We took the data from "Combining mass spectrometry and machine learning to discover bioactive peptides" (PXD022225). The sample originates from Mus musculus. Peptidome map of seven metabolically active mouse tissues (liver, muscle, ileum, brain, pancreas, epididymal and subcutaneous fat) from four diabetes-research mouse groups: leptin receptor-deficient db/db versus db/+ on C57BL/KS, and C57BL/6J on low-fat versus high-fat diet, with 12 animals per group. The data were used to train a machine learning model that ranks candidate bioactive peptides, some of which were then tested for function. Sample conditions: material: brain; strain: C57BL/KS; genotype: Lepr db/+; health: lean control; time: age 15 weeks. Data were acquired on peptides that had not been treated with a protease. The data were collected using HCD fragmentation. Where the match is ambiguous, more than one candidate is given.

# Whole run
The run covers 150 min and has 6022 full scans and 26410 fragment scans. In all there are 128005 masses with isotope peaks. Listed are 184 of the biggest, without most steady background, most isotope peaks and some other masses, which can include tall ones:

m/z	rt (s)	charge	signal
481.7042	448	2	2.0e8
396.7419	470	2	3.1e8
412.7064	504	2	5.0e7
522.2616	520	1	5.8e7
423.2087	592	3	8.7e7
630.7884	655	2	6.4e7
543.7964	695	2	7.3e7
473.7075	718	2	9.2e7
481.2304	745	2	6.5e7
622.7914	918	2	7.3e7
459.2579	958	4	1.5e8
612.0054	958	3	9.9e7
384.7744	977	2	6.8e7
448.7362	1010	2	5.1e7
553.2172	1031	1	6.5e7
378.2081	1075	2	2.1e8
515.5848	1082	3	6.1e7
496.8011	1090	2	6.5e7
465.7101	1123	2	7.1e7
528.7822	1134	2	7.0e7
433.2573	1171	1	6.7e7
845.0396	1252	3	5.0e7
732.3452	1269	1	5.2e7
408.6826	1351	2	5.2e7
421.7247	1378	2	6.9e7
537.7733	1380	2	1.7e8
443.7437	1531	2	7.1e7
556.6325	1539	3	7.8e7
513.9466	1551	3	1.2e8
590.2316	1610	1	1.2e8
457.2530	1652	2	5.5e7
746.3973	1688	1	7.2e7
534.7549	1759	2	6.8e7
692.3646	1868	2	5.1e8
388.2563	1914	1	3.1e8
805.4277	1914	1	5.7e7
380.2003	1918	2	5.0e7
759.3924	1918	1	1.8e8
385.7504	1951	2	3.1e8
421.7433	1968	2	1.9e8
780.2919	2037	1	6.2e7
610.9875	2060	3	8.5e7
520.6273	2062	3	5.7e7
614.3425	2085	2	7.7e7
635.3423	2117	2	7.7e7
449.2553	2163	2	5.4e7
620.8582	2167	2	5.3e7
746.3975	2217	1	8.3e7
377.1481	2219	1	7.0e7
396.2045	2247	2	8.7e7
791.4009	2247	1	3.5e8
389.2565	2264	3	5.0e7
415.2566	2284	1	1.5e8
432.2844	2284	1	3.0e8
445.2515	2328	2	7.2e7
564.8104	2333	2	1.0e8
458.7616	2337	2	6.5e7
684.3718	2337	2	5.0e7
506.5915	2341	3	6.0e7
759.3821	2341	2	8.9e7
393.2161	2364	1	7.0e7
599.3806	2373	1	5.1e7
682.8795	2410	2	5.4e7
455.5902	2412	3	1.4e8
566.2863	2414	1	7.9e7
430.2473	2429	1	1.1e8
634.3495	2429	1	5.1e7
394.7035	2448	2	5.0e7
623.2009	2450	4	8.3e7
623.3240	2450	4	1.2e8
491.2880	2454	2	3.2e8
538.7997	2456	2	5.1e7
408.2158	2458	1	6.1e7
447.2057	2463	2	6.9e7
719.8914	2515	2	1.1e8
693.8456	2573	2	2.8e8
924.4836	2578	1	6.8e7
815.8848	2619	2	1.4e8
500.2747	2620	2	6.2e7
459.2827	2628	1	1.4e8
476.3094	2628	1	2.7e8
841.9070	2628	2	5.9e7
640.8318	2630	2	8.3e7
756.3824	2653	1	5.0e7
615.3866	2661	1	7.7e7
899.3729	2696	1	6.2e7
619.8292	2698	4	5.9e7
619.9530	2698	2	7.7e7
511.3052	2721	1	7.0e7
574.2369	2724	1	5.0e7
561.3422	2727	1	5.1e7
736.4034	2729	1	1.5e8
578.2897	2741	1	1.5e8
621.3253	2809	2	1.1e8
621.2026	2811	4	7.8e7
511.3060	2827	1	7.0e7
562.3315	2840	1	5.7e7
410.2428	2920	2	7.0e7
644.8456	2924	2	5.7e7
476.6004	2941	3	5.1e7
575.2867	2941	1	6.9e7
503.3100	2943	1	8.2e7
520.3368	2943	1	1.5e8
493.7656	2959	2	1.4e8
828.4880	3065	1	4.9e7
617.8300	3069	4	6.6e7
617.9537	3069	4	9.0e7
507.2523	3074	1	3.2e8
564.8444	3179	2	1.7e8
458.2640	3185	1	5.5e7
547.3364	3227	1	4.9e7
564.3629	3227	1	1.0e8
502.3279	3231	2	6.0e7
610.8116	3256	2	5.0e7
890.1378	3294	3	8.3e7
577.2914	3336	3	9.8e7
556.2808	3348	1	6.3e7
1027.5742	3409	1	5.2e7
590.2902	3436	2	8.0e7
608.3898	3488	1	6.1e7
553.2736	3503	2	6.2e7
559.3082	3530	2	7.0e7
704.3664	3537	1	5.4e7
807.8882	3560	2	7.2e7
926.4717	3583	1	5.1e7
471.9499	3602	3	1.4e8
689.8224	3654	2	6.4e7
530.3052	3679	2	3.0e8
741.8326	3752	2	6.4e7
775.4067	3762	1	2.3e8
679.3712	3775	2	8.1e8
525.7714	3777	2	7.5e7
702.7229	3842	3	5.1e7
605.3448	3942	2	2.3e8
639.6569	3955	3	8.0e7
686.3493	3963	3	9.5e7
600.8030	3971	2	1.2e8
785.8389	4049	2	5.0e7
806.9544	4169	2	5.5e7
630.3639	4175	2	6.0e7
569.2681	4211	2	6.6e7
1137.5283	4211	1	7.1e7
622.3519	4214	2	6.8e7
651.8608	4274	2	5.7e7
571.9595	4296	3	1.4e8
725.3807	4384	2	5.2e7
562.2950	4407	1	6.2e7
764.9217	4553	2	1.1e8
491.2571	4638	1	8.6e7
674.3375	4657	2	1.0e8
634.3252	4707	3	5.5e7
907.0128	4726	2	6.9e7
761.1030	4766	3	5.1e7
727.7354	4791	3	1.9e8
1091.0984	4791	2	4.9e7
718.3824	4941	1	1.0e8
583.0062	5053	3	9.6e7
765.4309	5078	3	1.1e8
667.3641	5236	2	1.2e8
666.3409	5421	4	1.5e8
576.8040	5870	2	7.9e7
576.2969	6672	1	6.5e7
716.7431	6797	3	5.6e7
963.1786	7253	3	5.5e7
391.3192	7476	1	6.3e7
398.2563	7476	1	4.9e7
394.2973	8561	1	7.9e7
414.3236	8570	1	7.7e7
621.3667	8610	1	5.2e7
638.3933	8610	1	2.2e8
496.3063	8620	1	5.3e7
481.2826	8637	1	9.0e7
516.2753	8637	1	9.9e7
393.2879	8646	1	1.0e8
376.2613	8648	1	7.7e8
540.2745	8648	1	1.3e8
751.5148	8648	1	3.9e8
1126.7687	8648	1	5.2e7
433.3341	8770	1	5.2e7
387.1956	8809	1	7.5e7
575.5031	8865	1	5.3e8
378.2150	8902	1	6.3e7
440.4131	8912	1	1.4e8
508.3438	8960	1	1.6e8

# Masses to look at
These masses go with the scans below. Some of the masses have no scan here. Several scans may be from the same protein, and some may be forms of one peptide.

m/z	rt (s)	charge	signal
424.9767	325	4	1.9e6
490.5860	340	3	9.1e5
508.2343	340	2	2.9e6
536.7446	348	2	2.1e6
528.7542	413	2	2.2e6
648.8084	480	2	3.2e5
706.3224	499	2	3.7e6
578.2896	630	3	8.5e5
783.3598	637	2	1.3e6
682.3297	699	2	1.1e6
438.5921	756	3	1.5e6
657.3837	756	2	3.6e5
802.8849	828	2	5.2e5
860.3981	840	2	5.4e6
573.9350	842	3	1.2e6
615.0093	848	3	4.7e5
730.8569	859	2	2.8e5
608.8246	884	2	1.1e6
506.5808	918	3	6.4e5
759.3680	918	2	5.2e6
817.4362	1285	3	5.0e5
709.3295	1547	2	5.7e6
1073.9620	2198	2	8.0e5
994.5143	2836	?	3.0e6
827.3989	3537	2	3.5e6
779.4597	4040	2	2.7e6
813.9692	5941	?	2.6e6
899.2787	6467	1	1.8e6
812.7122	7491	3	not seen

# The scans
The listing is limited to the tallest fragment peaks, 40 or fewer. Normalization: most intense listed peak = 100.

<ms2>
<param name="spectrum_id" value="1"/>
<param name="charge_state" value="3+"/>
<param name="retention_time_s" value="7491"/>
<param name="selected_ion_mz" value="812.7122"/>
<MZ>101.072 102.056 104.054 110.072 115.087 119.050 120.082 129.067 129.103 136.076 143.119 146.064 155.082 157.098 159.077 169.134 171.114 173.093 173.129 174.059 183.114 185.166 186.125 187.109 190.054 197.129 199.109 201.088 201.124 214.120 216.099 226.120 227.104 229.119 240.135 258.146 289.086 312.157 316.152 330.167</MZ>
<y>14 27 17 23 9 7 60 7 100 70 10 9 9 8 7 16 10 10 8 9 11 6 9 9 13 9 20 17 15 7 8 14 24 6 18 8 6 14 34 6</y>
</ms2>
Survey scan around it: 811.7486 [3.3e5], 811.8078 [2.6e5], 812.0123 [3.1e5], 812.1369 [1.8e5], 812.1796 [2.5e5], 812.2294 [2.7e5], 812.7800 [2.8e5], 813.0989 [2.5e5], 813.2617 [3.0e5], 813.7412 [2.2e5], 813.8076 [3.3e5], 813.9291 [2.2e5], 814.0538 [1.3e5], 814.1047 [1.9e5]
Putative IDs: not identified

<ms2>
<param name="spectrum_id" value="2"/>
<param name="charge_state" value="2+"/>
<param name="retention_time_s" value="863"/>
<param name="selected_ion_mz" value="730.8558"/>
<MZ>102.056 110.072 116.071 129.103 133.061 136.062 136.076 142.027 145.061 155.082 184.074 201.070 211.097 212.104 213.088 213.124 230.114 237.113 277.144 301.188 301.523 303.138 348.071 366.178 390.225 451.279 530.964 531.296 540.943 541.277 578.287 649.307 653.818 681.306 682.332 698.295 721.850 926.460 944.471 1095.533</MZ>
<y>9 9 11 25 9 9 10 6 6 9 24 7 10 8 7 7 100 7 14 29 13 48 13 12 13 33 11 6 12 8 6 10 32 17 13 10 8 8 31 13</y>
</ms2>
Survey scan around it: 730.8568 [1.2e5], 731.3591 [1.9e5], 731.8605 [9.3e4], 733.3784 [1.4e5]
Putative IDs:
1. PGPGGPGGAGGARGGAGGGP [very likely]
Source protein: Neurogranin (Nrgn, P60761)
Identified fragments:
y1 +P 116.071
y3 +GG 230.114
y15 1095.533
y18^2+ +PGG 653.818
y19^2+ +G 682.332
b2 +PG 155.082
b5 +PGG 366.178
y3-H2O 212.104
p-H2O^2+ 721.850

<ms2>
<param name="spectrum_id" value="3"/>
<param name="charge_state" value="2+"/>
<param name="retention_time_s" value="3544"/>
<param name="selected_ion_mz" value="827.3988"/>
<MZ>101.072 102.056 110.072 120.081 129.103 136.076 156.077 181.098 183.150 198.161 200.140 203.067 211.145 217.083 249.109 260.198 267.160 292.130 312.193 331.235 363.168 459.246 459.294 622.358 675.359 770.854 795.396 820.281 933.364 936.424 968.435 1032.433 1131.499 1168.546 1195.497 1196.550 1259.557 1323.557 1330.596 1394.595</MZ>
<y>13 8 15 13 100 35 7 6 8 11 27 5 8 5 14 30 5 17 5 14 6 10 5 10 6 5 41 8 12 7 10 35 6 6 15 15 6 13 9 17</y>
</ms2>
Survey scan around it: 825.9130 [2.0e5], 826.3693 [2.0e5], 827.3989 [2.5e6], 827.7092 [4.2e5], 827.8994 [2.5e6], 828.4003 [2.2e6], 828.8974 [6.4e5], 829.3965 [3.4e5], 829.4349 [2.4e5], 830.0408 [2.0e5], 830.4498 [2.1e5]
Putative IDs:
1. (ac)-M(ox)DDREDLVYQAKL [near certain]
Source protein: 14-3-3 protein epsilon (Ywhae, P62259)
Identified fragments:
y2 +KL 260.198
y3 +A 331.235
y4 +Q 459.294
y5 +Y 622.358
y11^2+ 675.359
b6 820.281
b7 +L 933.364
b8 +V 1032.433
b9 +Y 1195.497
b10 +Q 1323.557
b11 +A 1394.595
b8-CH4SO 968.435
b9-CH4SO 1131.499
b10-CH4SO 1259.557
b11-CH4SO 1330.596
p-CH4SO^2+ 795.396
internal YQA 363.168
Q immonium 101.072
E immonium 102.056
Y immonium 136.076

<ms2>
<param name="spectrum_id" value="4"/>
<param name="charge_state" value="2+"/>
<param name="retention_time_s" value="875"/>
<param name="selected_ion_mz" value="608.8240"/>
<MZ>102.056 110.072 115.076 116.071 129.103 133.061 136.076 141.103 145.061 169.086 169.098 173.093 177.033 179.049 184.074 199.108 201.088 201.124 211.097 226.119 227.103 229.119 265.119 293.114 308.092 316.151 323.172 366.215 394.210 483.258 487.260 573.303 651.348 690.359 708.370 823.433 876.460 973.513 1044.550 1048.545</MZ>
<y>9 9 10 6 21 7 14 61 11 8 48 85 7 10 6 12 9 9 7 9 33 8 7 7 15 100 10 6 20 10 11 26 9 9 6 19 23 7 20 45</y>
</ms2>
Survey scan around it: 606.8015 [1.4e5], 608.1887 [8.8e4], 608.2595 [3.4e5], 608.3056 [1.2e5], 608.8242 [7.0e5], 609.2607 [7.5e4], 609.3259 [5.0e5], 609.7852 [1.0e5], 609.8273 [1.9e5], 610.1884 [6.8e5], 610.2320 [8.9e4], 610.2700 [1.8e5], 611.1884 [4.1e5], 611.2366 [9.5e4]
Putative IDs: unassigned

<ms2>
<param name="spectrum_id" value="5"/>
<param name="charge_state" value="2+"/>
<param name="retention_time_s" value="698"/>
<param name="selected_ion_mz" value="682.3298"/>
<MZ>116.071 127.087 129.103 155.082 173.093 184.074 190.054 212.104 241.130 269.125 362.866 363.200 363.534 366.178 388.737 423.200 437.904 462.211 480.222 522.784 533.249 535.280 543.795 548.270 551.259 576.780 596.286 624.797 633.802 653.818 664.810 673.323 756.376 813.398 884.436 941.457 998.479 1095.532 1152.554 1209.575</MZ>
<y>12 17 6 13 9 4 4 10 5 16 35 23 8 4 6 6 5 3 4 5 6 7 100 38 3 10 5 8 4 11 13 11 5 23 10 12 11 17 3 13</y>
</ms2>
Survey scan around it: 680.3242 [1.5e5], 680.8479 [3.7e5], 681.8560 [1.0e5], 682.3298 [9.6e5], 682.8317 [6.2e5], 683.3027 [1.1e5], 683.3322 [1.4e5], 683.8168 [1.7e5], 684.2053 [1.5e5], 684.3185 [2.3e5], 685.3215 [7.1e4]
Against scan 2, the neutral mass is about 97.05 Da lighter. Shared peaks include scan 2's y1, y15 and y18^2+. Moved by the same mass: that scan's b5 to 269.125 (b4 here).
Putative IDs:
1. GPGGPGGAGGARGGAGGGP [near certain]
Source protein: Neurogranin (Nrgn, P60761)
Identified fragments:
y1 +P 116.071
y2 +G 173.093
y10 756.376
y11 +G 813.398
y12 +A 884.436
y13 +G 941.457
y14 +G 998.479
y15 +P 1095.532
y15^2+ 548.270
y16 +G 1152.554
y16^2+ 576.780
y17 +G 1209.575
y18^2+ +P 653.818
b2 +GP 155.082
b3 +G 212.104
b4 +G 269.125
b5 +P 366.178
b6 +G 423.200
b7 +G 480.222
b8 +A 551.259
b17^2+ 596.286
b18^2+ +G 624.797
b7-H2O 462.211
b8-H2O 533.249
a2 127.087
a4 241.130
p-H2O^2+ 673.323

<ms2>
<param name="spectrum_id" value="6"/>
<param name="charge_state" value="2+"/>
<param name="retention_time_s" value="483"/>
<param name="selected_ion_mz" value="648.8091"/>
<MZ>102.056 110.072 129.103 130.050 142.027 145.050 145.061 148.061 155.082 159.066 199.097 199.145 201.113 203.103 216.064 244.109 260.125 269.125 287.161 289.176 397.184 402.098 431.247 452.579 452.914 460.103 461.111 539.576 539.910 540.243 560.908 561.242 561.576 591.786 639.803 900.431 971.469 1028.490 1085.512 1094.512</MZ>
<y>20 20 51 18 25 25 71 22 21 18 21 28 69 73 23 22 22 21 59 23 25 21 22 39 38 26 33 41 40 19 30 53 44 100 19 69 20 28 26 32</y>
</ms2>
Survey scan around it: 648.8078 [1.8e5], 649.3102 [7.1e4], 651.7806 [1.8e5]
Putative IDs:
1. GGPGGAGGARGGAGGGPS [very likely]
Source protein: Neurogranin (Nrgn, P60761)
Identified fragments:
y2 +PS 203.103
y3 +G 260.125
y12 900.431
y13 +A 971.469
y14 +G 1028.490
y15 +G 1085.512
y16^2+ +P 591.786
b4 269.125
b6 +GA 397.184
b16 1094.512
p-H2O^2+ 639.803

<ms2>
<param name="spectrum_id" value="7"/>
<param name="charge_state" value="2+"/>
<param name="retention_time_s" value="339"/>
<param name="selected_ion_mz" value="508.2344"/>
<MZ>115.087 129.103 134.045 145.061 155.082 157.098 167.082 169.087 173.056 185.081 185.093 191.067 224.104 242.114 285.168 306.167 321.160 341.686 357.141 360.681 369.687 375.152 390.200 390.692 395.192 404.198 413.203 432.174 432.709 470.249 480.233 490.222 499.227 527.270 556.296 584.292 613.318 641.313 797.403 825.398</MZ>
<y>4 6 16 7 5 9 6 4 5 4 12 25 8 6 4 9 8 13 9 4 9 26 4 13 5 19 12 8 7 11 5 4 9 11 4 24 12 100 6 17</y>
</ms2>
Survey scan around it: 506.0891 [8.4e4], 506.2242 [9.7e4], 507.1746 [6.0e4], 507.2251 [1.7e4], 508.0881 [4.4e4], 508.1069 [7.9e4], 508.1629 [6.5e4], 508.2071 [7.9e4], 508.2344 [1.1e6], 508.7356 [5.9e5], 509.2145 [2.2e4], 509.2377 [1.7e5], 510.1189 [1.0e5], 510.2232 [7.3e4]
Putative IDs:
1. GARGGAGGGPSGD [near certain]
Source protein: Neurogranin (Nrgn, P60761)
Identified fragments:
y1 +D 134.045
y2 +G 191.067
y4 +PS 375.152
y5 +G 432.174
b3 +GAR 285.168
b6 +GGA 470.249
b7 +G 527.270
b8 +G 584.292
b9 +G 641.313
b9^2+ 321.160
b10^2+ +P 369.687
b11 +S 825.398
b11^2+ 413.203
y2-H2O 173.056
y4-H2O 357.141
b10-H2O^2+ 360.681
b11-H2O^2+ 404.198
b12-H2O^2+ 432.709
a8 556.296
a9 613.318
a11 797.403
p-H2O^2+ 499.227
internal SG 145.061
internal GP 155.082
internal PS-CO 157.098
internal PS-H2O 167.082
internal PS 185.093
internal GPS-H2O 224.104
internal GPS 242.114

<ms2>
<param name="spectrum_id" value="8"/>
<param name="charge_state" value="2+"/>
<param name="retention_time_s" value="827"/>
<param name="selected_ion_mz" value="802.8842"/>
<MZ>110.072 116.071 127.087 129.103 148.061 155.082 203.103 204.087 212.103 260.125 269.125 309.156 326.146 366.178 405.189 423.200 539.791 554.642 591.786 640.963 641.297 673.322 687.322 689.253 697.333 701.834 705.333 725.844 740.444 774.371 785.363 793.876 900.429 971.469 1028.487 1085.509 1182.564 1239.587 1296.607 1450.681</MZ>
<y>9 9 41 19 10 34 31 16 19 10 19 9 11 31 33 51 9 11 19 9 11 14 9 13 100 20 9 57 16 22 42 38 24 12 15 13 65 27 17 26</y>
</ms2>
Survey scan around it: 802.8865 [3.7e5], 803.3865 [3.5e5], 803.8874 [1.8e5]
Compared with scan 2, the neutral mass is about 144.06 Da heavier. Shifted by that mass, divided by the ion's charge: that scan's y1 to 260.125 (y3 here), y15 to 1239.587 (y17 here), y18^2+ to 725.844 (y20^2+ here).
Putative IDs:
1. GPGPGGPGGAGGARGGAGGGPS [near certain]
Source protein: Neurogranin (Nrgn, P60761)
Identified fragments:
y2 +PS 203.103
y3 +G 260.125
y12 900.429
y13 +A 971.469
y14 +G 1028.487
y15 +G 1085.509
y16 +P 1182.564
y16^2+ 591.786
y17 +G 1239.587
y18 +G 1296.607
y19^2+ +P 697.333
y20 +G 1450.681
y20^2+ 725.844
y21^2+ +P 774.371
b2 +GP 155.082
b3 +G 212.103
b4 +P 309.156
b5 +G 366.178
b6 +G 423.200
b10 705.333
b19^2+ 673.322
b20^2+ +G 701.834
b6-H2O 405.189
b10-H2O 687.322
a2 127.087
p-H2O^2+ 793.876
internal GPGG 269.125

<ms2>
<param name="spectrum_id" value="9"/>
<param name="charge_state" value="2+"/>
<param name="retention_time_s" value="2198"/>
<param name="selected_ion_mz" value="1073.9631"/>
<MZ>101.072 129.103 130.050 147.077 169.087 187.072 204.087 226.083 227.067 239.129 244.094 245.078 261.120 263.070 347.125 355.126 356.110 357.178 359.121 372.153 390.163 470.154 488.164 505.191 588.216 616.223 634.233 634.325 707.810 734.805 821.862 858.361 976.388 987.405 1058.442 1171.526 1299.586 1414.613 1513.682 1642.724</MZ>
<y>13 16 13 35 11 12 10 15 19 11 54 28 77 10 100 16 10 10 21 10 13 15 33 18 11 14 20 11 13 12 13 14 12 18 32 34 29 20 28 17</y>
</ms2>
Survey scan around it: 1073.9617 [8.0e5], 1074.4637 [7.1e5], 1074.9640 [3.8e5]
Putative IDs:
1. GDGEEQNKEALQDVEDENQ [near certain]
Source protein: 14-3-3 protein epsilon (Ywhae, P62259)
Identified fragments:
y1 +Q 147.077
y2 +N 261.120
y3 +E 390.163
y4 +D 505.191
y5 +E 634.233
y8 +QDV 976.388
b4 359.121
b5 +E 488.164
b6 +Q 616.223
b8 +NK 858.361
b9 +E 987.405
b10 +A 1058.442
b11 +L 1171.526
b12 +Q 1299.586
b13 +D 1414.613
b13^2+ 707.810
b14 +V 1513.682
b15 +E 1642.724
b15^2+ 821.862
y1-NH3 130.050
y2-NH3 244.094
y3-H2O 372.153
b5-H2O 470.154
internal GE 187.072
internal ED-H2O 227.067
internal ED 245.078
internal LQD 357.178
Q immonium 101.072

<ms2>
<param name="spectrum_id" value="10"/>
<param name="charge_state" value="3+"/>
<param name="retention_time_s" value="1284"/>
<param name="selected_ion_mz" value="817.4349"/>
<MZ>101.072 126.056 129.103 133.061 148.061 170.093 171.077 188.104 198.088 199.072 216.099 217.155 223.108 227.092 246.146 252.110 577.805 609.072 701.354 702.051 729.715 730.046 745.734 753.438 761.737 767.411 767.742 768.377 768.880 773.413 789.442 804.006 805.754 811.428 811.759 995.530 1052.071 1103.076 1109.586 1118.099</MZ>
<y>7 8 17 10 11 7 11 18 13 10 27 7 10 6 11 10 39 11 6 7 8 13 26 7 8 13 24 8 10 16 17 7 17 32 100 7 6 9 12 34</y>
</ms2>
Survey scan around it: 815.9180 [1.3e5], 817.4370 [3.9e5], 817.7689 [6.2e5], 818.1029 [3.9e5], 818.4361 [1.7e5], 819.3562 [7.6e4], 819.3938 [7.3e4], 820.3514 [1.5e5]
Putative IDs:
1. QSPGVLTAARERKHEEGTEKLN [toss-up]
Source protein: Protein EVI2A (Evi2a, P20934), if the peptide is right
Identified fragments:
y1 +N 133.061
y2 +L 246.146
y20^2+ 1118.099
y20^3+ 745.734
b2 +QS 216.099
b20^2+ 1103.076
y20-NH3^2+ 1109.586
b2-H2O 198.088
b2-NH3 199.072
a1 101.072
a2 188.104
p-H2O^3+ 811.428
p-NH3^3+ 811.759

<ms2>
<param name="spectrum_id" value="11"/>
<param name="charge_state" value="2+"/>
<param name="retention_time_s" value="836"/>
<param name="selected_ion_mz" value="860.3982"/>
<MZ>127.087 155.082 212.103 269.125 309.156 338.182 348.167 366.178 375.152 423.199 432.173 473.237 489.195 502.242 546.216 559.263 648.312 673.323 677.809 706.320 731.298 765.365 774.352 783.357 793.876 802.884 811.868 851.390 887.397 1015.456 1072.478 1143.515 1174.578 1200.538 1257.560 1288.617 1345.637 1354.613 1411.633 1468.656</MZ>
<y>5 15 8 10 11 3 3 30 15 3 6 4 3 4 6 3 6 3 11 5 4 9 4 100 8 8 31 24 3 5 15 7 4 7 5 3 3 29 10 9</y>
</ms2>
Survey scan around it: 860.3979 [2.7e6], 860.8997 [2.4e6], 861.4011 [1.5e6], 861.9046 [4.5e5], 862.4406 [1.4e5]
Against scan 2, this peptide measures about 259.08 Da heavier. Shared peaks include scan 2's b2 and b5. Shifted by that mass, divided by the ion's charge: that scan's y1 to 375.152 (y4 here), y3 to 489.195 (y6 here), y15 to 1354.613 (y18 here), y18^2+ to 783.357 (y21^2+ here), y19^2+ to 811.868 (y22^2+ here).
Putative IDs:
1. PGPGGPGGAGGARGGAGGGPSGD [near certain]
Source protein: Neurogranin (Nrgn, P60761)
Identified fragments:
y4 375.152
y5 +G 432.173
y6 +G 489.195
y7 +G 546.216
y10 +GGA 731.298
y11 +R 887.397
y13 +GA 1015.456
y14 +G 1072.478
y15 +A 1143.515
y16 +G 1200.538
y17 +G 1257.560
y18 +P 1354.613
y18^2+ 677.809
y19 +G 1411.633
y19^2+ 706.320
y20 +G 1468.656
y21^2+ +P 783.357
y22^2+ +G 811.868
b2 +PG 155.082
b4 +PG 309.156
b5 +G 366.178
b9 648.312
b16 1174.578
b18 +GG 1288.617
b19 +G 1345.637
b19^2+ 673.323
b21^2+ +PS 765.365
b22^2+ +G 793.876
y21-H2O^2+ 774.352
b5-H2O 348.167
b7-H2O 502.242
b8-H2O 559.263
a2 127.087
a5 338.182
p-H2O^2+ 851.390
internal GPG 212.103
internal GPGG 269.125
internal PGGPGG 423.199

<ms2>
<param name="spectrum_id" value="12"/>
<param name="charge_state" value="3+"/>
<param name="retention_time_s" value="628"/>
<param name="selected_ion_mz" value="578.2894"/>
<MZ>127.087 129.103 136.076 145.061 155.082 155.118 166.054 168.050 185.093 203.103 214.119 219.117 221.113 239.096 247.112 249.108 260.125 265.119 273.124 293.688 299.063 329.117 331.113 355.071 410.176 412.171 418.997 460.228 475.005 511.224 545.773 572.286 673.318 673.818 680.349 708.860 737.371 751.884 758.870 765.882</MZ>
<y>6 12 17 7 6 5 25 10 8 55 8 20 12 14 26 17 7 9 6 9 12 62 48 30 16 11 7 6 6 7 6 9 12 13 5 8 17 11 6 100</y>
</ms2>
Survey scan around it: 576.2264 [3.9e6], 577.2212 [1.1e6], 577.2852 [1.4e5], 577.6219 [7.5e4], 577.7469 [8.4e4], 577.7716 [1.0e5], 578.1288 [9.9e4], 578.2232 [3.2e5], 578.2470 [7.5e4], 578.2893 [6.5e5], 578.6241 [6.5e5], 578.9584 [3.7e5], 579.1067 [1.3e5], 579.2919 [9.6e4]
Against scan 8, the neutral mass is about 128.09 Da heavier. The peaks in common include that scan's y2 and y3. Shifted by that mass, divided by the ion's charge: scan 8's b19^2+ to 737.371 (b20^2+ here), b20^2+ to 765.882 (b21^2+ here).
Putative IDs:
1. KGPGPGGPGGAGGARGGAGGGPS [toss-up]
Source protein: Neurogranin (Nrgn, P60761), if the peptide is right
Identified fragments:
y2 +PS 203.103
y3 +G 260.125
b18^2+ 680.349
b19^2+ +G 708.860
b20^2+ +G 737.371
b21^2+ +G 765.882
y2-H2O 185.093
p-H2O^3+ 572.286

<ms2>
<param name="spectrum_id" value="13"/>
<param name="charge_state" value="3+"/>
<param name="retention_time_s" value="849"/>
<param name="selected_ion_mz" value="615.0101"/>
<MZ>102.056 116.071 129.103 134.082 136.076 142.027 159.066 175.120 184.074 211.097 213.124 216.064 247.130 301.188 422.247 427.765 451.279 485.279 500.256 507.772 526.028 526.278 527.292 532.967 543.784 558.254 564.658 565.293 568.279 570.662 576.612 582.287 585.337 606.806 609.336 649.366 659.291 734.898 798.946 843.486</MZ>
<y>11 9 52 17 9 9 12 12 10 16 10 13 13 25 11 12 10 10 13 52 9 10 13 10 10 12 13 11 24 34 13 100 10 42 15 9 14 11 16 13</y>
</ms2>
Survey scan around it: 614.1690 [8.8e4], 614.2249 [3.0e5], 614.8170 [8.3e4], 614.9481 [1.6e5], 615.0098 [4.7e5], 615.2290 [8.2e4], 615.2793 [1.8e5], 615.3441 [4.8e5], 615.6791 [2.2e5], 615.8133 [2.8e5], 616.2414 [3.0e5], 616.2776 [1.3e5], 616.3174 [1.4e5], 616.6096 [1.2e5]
Putative IDs:
1. IRQEKAKDSLQNGKLD [very likely]
Source protein: TLC domain-containing protein 4 (Tlcd4, Q8CGF5)
Identified fragments:
y2 +LD 247.130
b4 527.292
b7^2+ +KAK 427.765
b8^2+ +D 485.279
b10^2+ +SL 585.337
b11^2+ +Q 649.366
b13^2+ +NG 734.898
b14^2+ +K 798.946
p-NH3^3+ 609.336
E immonium 102.056

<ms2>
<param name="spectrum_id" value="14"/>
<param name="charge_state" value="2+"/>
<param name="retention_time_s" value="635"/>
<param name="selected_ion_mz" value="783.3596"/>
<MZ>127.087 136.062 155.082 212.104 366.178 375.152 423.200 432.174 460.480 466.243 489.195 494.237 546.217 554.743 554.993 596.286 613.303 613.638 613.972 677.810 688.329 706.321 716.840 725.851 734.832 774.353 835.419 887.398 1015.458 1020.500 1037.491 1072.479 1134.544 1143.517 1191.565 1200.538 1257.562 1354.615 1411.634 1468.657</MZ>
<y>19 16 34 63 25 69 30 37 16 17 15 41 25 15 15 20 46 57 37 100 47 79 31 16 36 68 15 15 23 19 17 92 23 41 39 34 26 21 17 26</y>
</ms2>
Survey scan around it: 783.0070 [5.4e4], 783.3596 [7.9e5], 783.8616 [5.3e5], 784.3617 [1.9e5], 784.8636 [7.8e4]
Compared with scan 11, the neutral mass is about 154.08 Da lighter. Shared peaks include that scan's y15, y16, y17, y18, y18^2+, y19, y19^2+ and y20. Moved by the same mass: scan 11's b5 to 212.104 (b3 here), b9 to 494.237 (b7 here), b16 to 1020.500 (b14 here), b18 to 1134.544 (b16 here), b19 to 1191.565 (b17 here).
Putative IDs:
1. PGGPGGAGGARGGAGGGPSGD [near certain]
Source protein: Neurogranin (Nrgn, P60761)
Identified fragments:
y4 375.152
y5 +G 432.174
y6 +G 489.195
y7 +G 546.217
y11 887.398
y13 +GA 1015.458
y14 +G 1072.479
y15 +A 1143.517
y16 +G 1200.538
y17 +G 1257.562
y18 +P 1354.615
y18^2+ 677.810
y19 +G 1411.634
y19^2+ 706.321
y20 +G 1468.657
y20^2+ 734.832
b2 +PG 155.082
b3 +G 212.104
b5 +PG 366.178
b6 +G 423.200
b7 +A 494.237
b11 835.419
b14 +GGA 1020.500
b16 +GG 1134.544
b17 +G 1191.565
b17^2+ 596.286
b19^2+ +PS 688.329
b20^2+ +G 716.840
a2 127.087
a7 466.243
p-H2O^2+ 774.353

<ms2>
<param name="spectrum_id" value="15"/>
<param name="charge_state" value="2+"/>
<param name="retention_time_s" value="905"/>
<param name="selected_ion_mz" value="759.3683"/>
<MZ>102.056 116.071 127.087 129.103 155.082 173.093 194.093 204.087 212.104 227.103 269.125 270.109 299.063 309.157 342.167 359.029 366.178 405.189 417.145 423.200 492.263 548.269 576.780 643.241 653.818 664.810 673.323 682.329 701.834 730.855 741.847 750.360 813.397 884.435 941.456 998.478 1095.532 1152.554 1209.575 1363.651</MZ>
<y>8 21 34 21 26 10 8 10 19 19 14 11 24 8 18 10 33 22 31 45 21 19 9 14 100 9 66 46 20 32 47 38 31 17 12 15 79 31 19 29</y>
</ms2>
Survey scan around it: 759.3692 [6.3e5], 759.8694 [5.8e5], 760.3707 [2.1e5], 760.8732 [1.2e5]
Against scan 2, this peptide measures about 57.02 Da heavier. Shared peaks include that scan's y1, y15, y18^2+ and y19^2+. Shifted by that mass: that scan's b2 to 212.104 (b3 here), b5 to 423.200 (b6 here).
Putative IDs:
1. GPGPGGPGGAGGARGGAGGGP [near certain]
Source protein: Neurogranin (Nrgn, P60761)
Identified fragments:
y1 +P 116.071
y2 +G 173.093
y11 813.397
y12 +A 884.435
y13 +G 941.456
y14 +G 998.478
y15 +P 1095.532
y15^2+ 548.269
y16 +G 1152.554
y16^2+ 576.780
y17 +G 1209.575
y18^2+ +P 653.818
y19 +G 1363.651
y19^2+ 682.329
y20^2+ +P 730.855
b2 +GP 155.082
b3 +G 212.104
b4 +P 309.157
b5 +G 366.178
b6 +G 423.200
b19^2+ 673.323
b20^2+ +G 701.834
y4-H2O 269.125
b3-H2O 194.093
b6-H2O 405.189
b19-NH3^2+ 664.810
a2 127.087
p-H2O^2+ 750.360

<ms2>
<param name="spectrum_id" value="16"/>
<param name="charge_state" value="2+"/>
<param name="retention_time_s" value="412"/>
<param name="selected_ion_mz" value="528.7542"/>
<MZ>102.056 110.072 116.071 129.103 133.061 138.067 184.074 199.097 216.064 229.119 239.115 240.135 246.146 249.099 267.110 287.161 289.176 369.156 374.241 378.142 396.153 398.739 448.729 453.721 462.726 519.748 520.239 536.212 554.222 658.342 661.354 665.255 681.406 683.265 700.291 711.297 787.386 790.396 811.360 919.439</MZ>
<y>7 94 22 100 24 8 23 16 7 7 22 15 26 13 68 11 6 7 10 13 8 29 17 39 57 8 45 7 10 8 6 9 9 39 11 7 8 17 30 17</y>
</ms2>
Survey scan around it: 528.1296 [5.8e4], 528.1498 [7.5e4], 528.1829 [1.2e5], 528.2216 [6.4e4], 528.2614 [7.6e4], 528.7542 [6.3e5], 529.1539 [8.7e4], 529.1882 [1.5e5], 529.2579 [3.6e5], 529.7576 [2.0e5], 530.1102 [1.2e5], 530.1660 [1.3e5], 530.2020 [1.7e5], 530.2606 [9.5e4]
Putative IDs:
1. HEEGTEKLN [near certain]
Source protein: Protein EVI2A (Evi2a, P20934)
Identified fragments:
y1 +N 133.061
y2 +L 246.146
y3 +K 374.241
y6 +GTE 661.354
y7 +E 790.396
y8 +E 919.439
b2 +HE 267.110
b3 +E 396.153
b5 +GT 554.222
b6 +E 683.265
b7 +K 811.360
b8^2+ +L 462.726
y2-NH3 229.119
b2-H2O 249.099
b3-H2O 378.142
b5-H2O 536.212
b6-H2O 665.255
b8-H2O^2+ 453.721
a2 239.115
p-H2O^2+ 519.748
p-NH3^2+ 520.239
E immonium 102.056
H immonium 110.072

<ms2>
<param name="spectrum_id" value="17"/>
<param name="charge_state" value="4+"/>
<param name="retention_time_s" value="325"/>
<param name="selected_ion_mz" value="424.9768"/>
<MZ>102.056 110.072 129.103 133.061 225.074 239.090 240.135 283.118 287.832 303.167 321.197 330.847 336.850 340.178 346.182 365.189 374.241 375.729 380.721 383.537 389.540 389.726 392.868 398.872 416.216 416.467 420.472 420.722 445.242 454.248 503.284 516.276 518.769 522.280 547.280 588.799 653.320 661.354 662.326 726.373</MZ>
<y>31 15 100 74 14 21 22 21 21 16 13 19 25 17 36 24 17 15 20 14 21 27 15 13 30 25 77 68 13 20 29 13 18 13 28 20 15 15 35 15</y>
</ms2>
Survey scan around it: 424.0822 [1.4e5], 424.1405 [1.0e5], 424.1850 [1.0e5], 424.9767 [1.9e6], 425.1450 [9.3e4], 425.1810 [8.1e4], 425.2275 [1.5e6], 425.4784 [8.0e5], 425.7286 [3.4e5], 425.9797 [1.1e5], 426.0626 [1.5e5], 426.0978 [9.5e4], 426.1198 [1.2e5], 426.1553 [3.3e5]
Against scan 16, this peptide measures about 640.38 Da heavier. Recurring here: scan 16's y1, y3 and y6.
Putative IDs:
1. ARERKHEEGTEKLN [near certain]
Source protein: Protein EVI2A (Evi2a, P20934)
Identified fragments:
y1 +N 133.061
y3 +KL 374.241
y4 +E 503.284
y6 +GT 661.354
b5^2+ 321.197
b6^2+ +H 389.726
b7^2+ +E 454.248
b7^3+ 303.167
b8^2+ +E 518.769
b8^3+ 346.182
b9^2+ +G 547.280
b9^3+ 365.189
b10^3+ +T 398.872
b11^2+ +E 662.326
b12^2+ +K 726.373
b13^3+ +L 522.280
b6-H2O^2+ 380.721
b7-H2O^2+ 445.242
b10-H2O^2+ 588.799
b11-H2O^2+ 653.320
p-H2O^4+ 420.472
p-NH3^4+ 420.722
internal GTEK 416.216
E immonium 102.056
H immonium 110.072

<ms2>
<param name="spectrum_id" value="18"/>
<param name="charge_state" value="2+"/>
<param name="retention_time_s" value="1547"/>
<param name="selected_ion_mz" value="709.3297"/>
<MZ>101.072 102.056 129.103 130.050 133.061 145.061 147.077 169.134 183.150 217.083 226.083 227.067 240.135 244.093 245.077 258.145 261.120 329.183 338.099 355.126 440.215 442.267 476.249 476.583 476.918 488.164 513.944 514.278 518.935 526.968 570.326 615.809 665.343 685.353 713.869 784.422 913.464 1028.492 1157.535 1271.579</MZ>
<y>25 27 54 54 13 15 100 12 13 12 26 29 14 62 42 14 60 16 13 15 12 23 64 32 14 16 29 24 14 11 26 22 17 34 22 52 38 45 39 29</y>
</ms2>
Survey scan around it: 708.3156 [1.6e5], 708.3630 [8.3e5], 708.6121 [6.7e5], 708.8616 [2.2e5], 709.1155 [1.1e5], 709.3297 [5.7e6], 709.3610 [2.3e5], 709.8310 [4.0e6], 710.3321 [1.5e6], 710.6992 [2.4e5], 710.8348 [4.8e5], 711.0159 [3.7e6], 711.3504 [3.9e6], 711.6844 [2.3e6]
Compared with scan 9, this peptide measures about 729.27 Da lighter. Recurring here: scan 9's y1 and y2. Shifted by that mass: scan 9's b9 to 258.145 (b2 here), b10 to 329.183 (b3 here), b11 to 442.267 (b4 here), b12 to 570.326 (b5 here), b13 to 685.353 (b6 here).
Putative IDs:
1. KEALQDVEDENQ [near certain]
Source protein: 14-3-3 protein epsilon (Ywhae, P62259)
Identified fragments:
y1 +Q 147.077
y2 +N 261.120
b2 +KE 258.145
b3 +A 329.183
b4 +L 442.267
b5 +Q 570.326
b6 +D 685.353
b7 +V 784.422
b8 +E 913.464
b9 +D 1028.492
b10 +E 1157.535
b11 +N 1271.579
y1-NH3 130.050
y2-NH3 244.093
y4-NH3 488.164
b2-H2O 240.135
internal ED-CO 217.083
internal ED-H2O 227.067
internal ED 245.077
Q immonium 101.072
E immonium 102.056

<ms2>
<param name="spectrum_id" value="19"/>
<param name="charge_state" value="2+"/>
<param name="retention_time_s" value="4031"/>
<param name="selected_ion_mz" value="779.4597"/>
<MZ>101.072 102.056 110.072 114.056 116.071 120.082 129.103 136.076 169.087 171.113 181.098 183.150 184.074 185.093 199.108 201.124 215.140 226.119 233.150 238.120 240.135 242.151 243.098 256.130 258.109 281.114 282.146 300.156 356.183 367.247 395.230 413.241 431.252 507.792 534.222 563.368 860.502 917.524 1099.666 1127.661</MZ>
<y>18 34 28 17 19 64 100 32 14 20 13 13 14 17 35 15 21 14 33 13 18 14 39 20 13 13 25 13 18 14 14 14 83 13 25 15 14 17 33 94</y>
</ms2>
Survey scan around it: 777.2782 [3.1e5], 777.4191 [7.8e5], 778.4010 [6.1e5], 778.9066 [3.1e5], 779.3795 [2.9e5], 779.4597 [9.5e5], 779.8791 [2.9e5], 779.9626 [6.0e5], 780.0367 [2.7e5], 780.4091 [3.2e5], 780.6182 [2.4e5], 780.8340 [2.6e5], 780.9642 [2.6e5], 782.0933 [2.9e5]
Putative IDs:
1. PLRPVPAEGPLPTTL [near certain]
Source protein: NAC-alpha domain-containing protein 1 (Nacad, Q5SWP3)
Identified fragments:
y2 +TL 233.150
y4 +PT 431.252
b3 +PLR 367.247
b5 +PV 563.368
b8 +PAE 860.502
b9 +G 917.524
b10^2+ +P 507.792
b11 +L 1127.661
y2-H2O 215.140
y4-H2O 413.241
a2 183.150
a11 1099.666
internal AEG 258.109
internal PTT-H2O 282.146
internal PTT 300.156
E immonium 102.056

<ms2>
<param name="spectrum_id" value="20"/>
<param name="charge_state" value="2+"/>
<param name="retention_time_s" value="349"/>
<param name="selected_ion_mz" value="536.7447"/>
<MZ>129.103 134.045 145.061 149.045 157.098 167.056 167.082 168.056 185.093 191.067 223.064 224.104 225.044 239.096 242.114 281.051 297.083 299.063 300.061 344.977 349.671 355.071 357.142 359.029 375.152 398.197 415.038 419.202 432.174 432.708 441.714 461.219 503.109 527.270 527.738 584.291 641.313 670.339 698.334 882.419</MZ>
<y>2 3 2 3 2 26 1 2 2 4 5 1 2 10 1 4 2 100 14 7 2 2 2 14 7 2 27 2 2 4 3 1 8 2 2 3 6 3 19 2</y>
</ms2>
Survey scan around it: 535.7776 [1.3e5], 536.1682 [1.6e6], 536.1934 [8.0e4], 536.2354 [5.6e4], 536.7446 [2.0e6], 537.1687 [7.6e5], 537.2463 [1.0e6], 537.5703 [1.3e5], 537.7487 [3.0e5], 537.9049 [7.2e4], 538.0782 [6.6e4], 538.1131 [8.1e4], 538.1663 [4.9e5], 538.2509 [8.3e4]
Relative to scan 7, the neutral mass is about 57.02 Da heavier. The peaks in common include scan 7's y1, y2, y4 and y5. Shifted by that mass, divided by the ion's charge: that scan's b6 to 527.270 (b7 here), b7 to 584.291 (b8 here), b8 to 641.313 (b9 here), b9 to 698.334 (b10 here), b9^2+ to 349.671 (b10^2+ here).
Putative IDs:
1. GGARGGAGGGPSGD [near certain]
Source protein: Neurogranin (Nrgn, P60761)
Identified fragments:
y1 +D 134.045
y2 +G 191.067
y4 +PS 375.152
y5 +G 432.174
b7 527.270
b8 +G 584.291
b9 +G 641.313
b10 +G 698.334
b10^2+ 349.671
b11^2+ +P 398.197
b12 +S 882.419
b12^2+ 441.714
y4-H2O 357.142
b12-H2O^2+ 432.708
b13-H2O^2+ 461.219
a10 670.339
p-H2O^2+ 527.738
internal GPS-H2O 224.104
internal GPS 242.114

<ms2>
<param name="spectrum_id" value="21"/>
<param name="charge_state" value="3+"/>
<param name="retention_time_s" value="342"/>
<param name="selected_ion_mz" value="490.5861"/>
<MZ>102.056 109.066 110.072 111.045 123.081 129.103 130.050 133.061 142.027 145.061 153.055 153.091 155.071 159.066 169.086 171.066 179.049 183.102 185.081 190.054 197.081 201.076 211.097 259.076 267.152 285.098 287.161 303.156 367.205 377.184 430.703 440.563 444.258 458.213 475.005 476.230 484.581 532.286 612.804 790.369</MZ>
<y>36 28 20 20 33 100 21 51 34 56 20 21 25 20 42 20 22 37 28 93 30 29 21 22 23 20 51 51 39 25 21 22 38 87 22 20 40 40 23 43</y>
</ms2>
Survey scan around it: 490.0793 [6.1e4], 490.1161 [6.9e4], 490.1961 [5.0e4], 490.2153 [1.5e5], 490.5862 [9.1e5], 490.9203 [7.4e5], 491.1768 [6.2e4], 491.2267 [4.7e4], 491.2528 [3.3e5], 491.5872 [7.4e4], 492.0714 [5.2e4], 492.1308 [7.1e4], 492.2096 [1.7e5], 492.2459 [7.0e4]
Putative IDs:
1. ERKHEEGTEKLN [toss-up]
Source protein: Protein EVI2A (Evi2a, P20934), if the peptide is right
Identified fragments:
y1 +N 133.061
b10^2+ 612.804
b4-H2O^2+ 267.152
a1 102.056
p-H2O^3+ 484.581
H immonium 110.072

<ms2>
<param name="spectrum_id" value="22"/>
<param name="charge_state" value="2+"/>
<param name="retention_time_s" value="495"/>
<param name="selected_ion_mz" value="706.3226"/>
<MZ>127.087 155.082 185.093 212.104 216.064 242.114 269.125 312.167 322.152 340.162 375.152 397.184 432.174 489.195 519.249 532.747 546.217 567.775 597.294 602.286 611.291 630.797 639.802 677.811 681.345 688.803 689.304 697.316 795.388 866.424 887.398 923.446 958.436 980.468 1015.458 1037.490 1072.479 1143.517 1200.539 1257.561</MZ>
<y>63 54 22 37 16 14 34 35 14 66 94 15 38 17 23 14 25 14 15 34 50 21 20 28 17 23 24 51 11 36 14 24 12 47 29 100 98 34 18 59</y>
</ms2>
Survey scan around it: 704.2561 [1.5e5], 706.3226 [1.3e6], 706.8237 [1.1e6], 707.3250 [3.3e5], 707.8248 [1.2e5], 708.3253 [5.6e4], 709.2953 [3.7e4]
Relative to scan 14, the neutral mass is about 154.07 Da lighter. Shared peaks include scan 14's y7, y11, y13, y14, y15, y16, y17 and y18^2+. Shifted by that mass: scan 14's b5 to 212.104 (b3 here), b6 to 269.125 (b4 here), b7 to 340.162 (b5 here), b11 to 681.345 (b9 here), b14 to 866.424 (b12 here).
Putative IDs:
1. GPGGAGGARGGAGGGPSGD [near certain]
Source protein: Neurogranin (Nrgn, P60761)
Identified fragments:
y4 375.152
y5 +G 432.174
y6 +G 489.195
y7 +G 546.217
y11 887.398
y12 +A 958.436
y13 +G 1015.458
y14 +G 1072.479
y15 +A 1143.517
y16 +G 1200.539
y17 +G 1257.561
y18^2+ +P 677.811
b2 +GP 155.082
b3 +G 212.104
b4 +G 269.125
b5 +A 340.162
b6 +G 397.184
b9 +GAR 681.345
b11 +GG 795.388
b12 +A 866.424
b13 +G 923.446
b14 +G 980.468
b15 +G 1037.490
b15^2+ 519.249
b16^2+ +P 567.775
b17^2+ +S 611.291
b18^2+ +G 639.802
b5-H2O 322.152
b17-H2O^2+ 602.286
b18-H2O^2+ 630.797
a2 127.087
a5 312.167
p-H2O^2+ 697.316
internal PS 185.093
internal GPS 242.114

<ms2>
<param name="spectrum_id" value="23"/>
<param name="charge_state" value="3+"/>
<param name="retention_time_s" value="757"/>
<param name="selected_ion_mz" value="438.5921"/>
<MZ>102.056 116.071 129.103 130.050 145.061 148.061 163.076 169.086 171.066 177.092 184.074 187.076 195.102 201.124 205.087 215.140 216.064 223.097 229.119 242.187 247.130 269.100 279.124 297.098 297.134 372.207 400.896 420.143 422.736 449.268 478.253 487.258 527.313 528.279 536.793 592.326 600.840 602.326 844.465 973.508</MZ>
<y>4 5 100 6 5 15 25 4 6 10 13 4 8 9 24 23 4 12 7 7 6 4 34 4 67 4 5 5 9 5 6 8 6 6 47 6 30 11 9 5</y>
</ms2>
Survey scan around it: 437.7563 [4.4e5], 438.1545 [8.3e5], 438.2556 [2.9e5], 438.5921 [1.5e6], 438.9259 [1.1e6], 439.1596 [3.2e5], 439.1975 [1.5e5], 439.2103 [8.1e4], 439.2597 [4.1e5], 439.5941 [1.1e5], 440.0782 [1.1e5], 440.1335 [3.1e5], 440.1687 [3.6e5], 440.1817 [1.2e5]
Putative IDs:
1. LKVENKNRALE [near certain]
Source protein: Lysosome-associated membrane glycoprotein 1 (Lamp1, P11438)
Identified fragments:
y1 +E 148.061
y5 602.326
y7 +NK 844.465
y7^2+ 422.736
y8 +E 973.508
y8^2+ 487.258
y9^2+ +V 536.793
y10^2+ +K 600.840
y10^3+ 400.896
b2 +LK 242.187
b9^2+ 527.313
y1-H2O 130.050
y8-H2O^2+ 478.253
y9-NH3^2+ 528.279
y10-NH3^2+ 592.326
E immonium 102.056

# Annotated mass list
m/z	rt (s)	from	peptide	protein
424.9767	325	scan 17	ARERKHEEGTEKLN	Evi2a
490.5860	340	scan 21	ERKHEEGTEKLN (uncertain)	Evi2a, if the peptide is right
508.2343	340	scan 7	GARGGAGGGPSGD	Nrgn
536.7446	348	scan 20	GGARGGAGGGPSGD	Nrgn
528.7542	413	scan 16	HEEGTEKLN	Evi2a
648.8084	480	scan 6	GGPGGAGGARGGAGGGPS	Nrgn
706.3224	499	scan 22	GPGGAGGARGGAGGGPSGD	Nrgn
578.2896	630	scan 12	KGPGPGGPGGAGGARGGAGGGPS (uncertain)	Nrgn, if the peptide is right
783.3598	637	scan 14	PGGPGGAGGARGGAGGGPSGD	Nrgn
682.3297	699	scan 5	GPGGPGGAGGARGGAGGGP	Nrgn
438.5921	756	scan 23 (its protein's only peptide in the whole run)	LKVENKNRALE	Lamp1 (rests on one peptide)
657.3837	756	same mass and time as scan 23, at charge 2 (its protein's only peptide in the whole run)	LKVENKNRALE	Lamp1 (rests on one peptide)
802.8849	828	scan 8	GPGPGGPGGAGGARGGAGGGPS	Nrgn
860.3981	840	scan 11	PGPGGPGGAGGARGGAGGGPSGD	Nrgn
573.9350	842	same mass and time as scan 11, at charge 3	PGPGGPGGAGGARGGAGGGPSGD	Nrgn
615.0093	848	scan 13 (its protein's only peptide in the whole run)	IRQEKAKDSLQNGKLD	Tlcd4 (rests on one peptide)
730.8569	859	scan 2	PGPGGPGGAGGARGGAGGGP	Nrgn
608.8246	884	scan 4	unknown	-
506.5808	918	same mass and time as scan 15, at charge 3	GPGPGGPGGAGGARGGAGGGP	Nrgn
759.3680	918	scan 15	GPGPGGPGGAGGARGGAGGGP	Nrgn
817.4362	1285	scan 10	QSPGVLTAARERKHEEGTEKLN (uncertain)	Evi2a, if the peptide is right
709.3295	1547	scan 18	KEALQDVEDENQ	Ywhae
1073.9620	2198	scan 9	GDGEEQNKEALQDVEDENQ	Ywhae
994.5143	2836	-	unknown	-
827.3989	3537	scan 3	(ac)-M(ox)DDREDLVYQAKL	Ywhae
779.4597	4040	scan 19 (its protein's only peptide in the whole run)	PLRPVPAEGPLPTTL	Nacad (rests on one peptide)
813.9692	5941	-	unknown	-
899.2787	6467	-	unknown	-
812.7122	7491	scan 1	unknown	-

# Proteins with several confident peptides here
- Scans 2, 5, 6, 7, 8, 11, 14, 15, 20 and 22: 10 peptides of Neurogranin (Nrgn, P60761). These scans cover residues 55-78 of its 78 residues. Scan 12 may belong here too.
- Scans 3, 9 and 18: 3 peptides of 14-3-3 protein epsilon (Ywhae, P62259). These scans cover residues 1-13 and 237-255 of its 255 residues.
- Scans 16 and 17: 2 peptides of Protein EVI2A (Evi2a, P20934). These scans cover residues 210-223 of its 223 residues. Scans 10 and 21 may belong here too.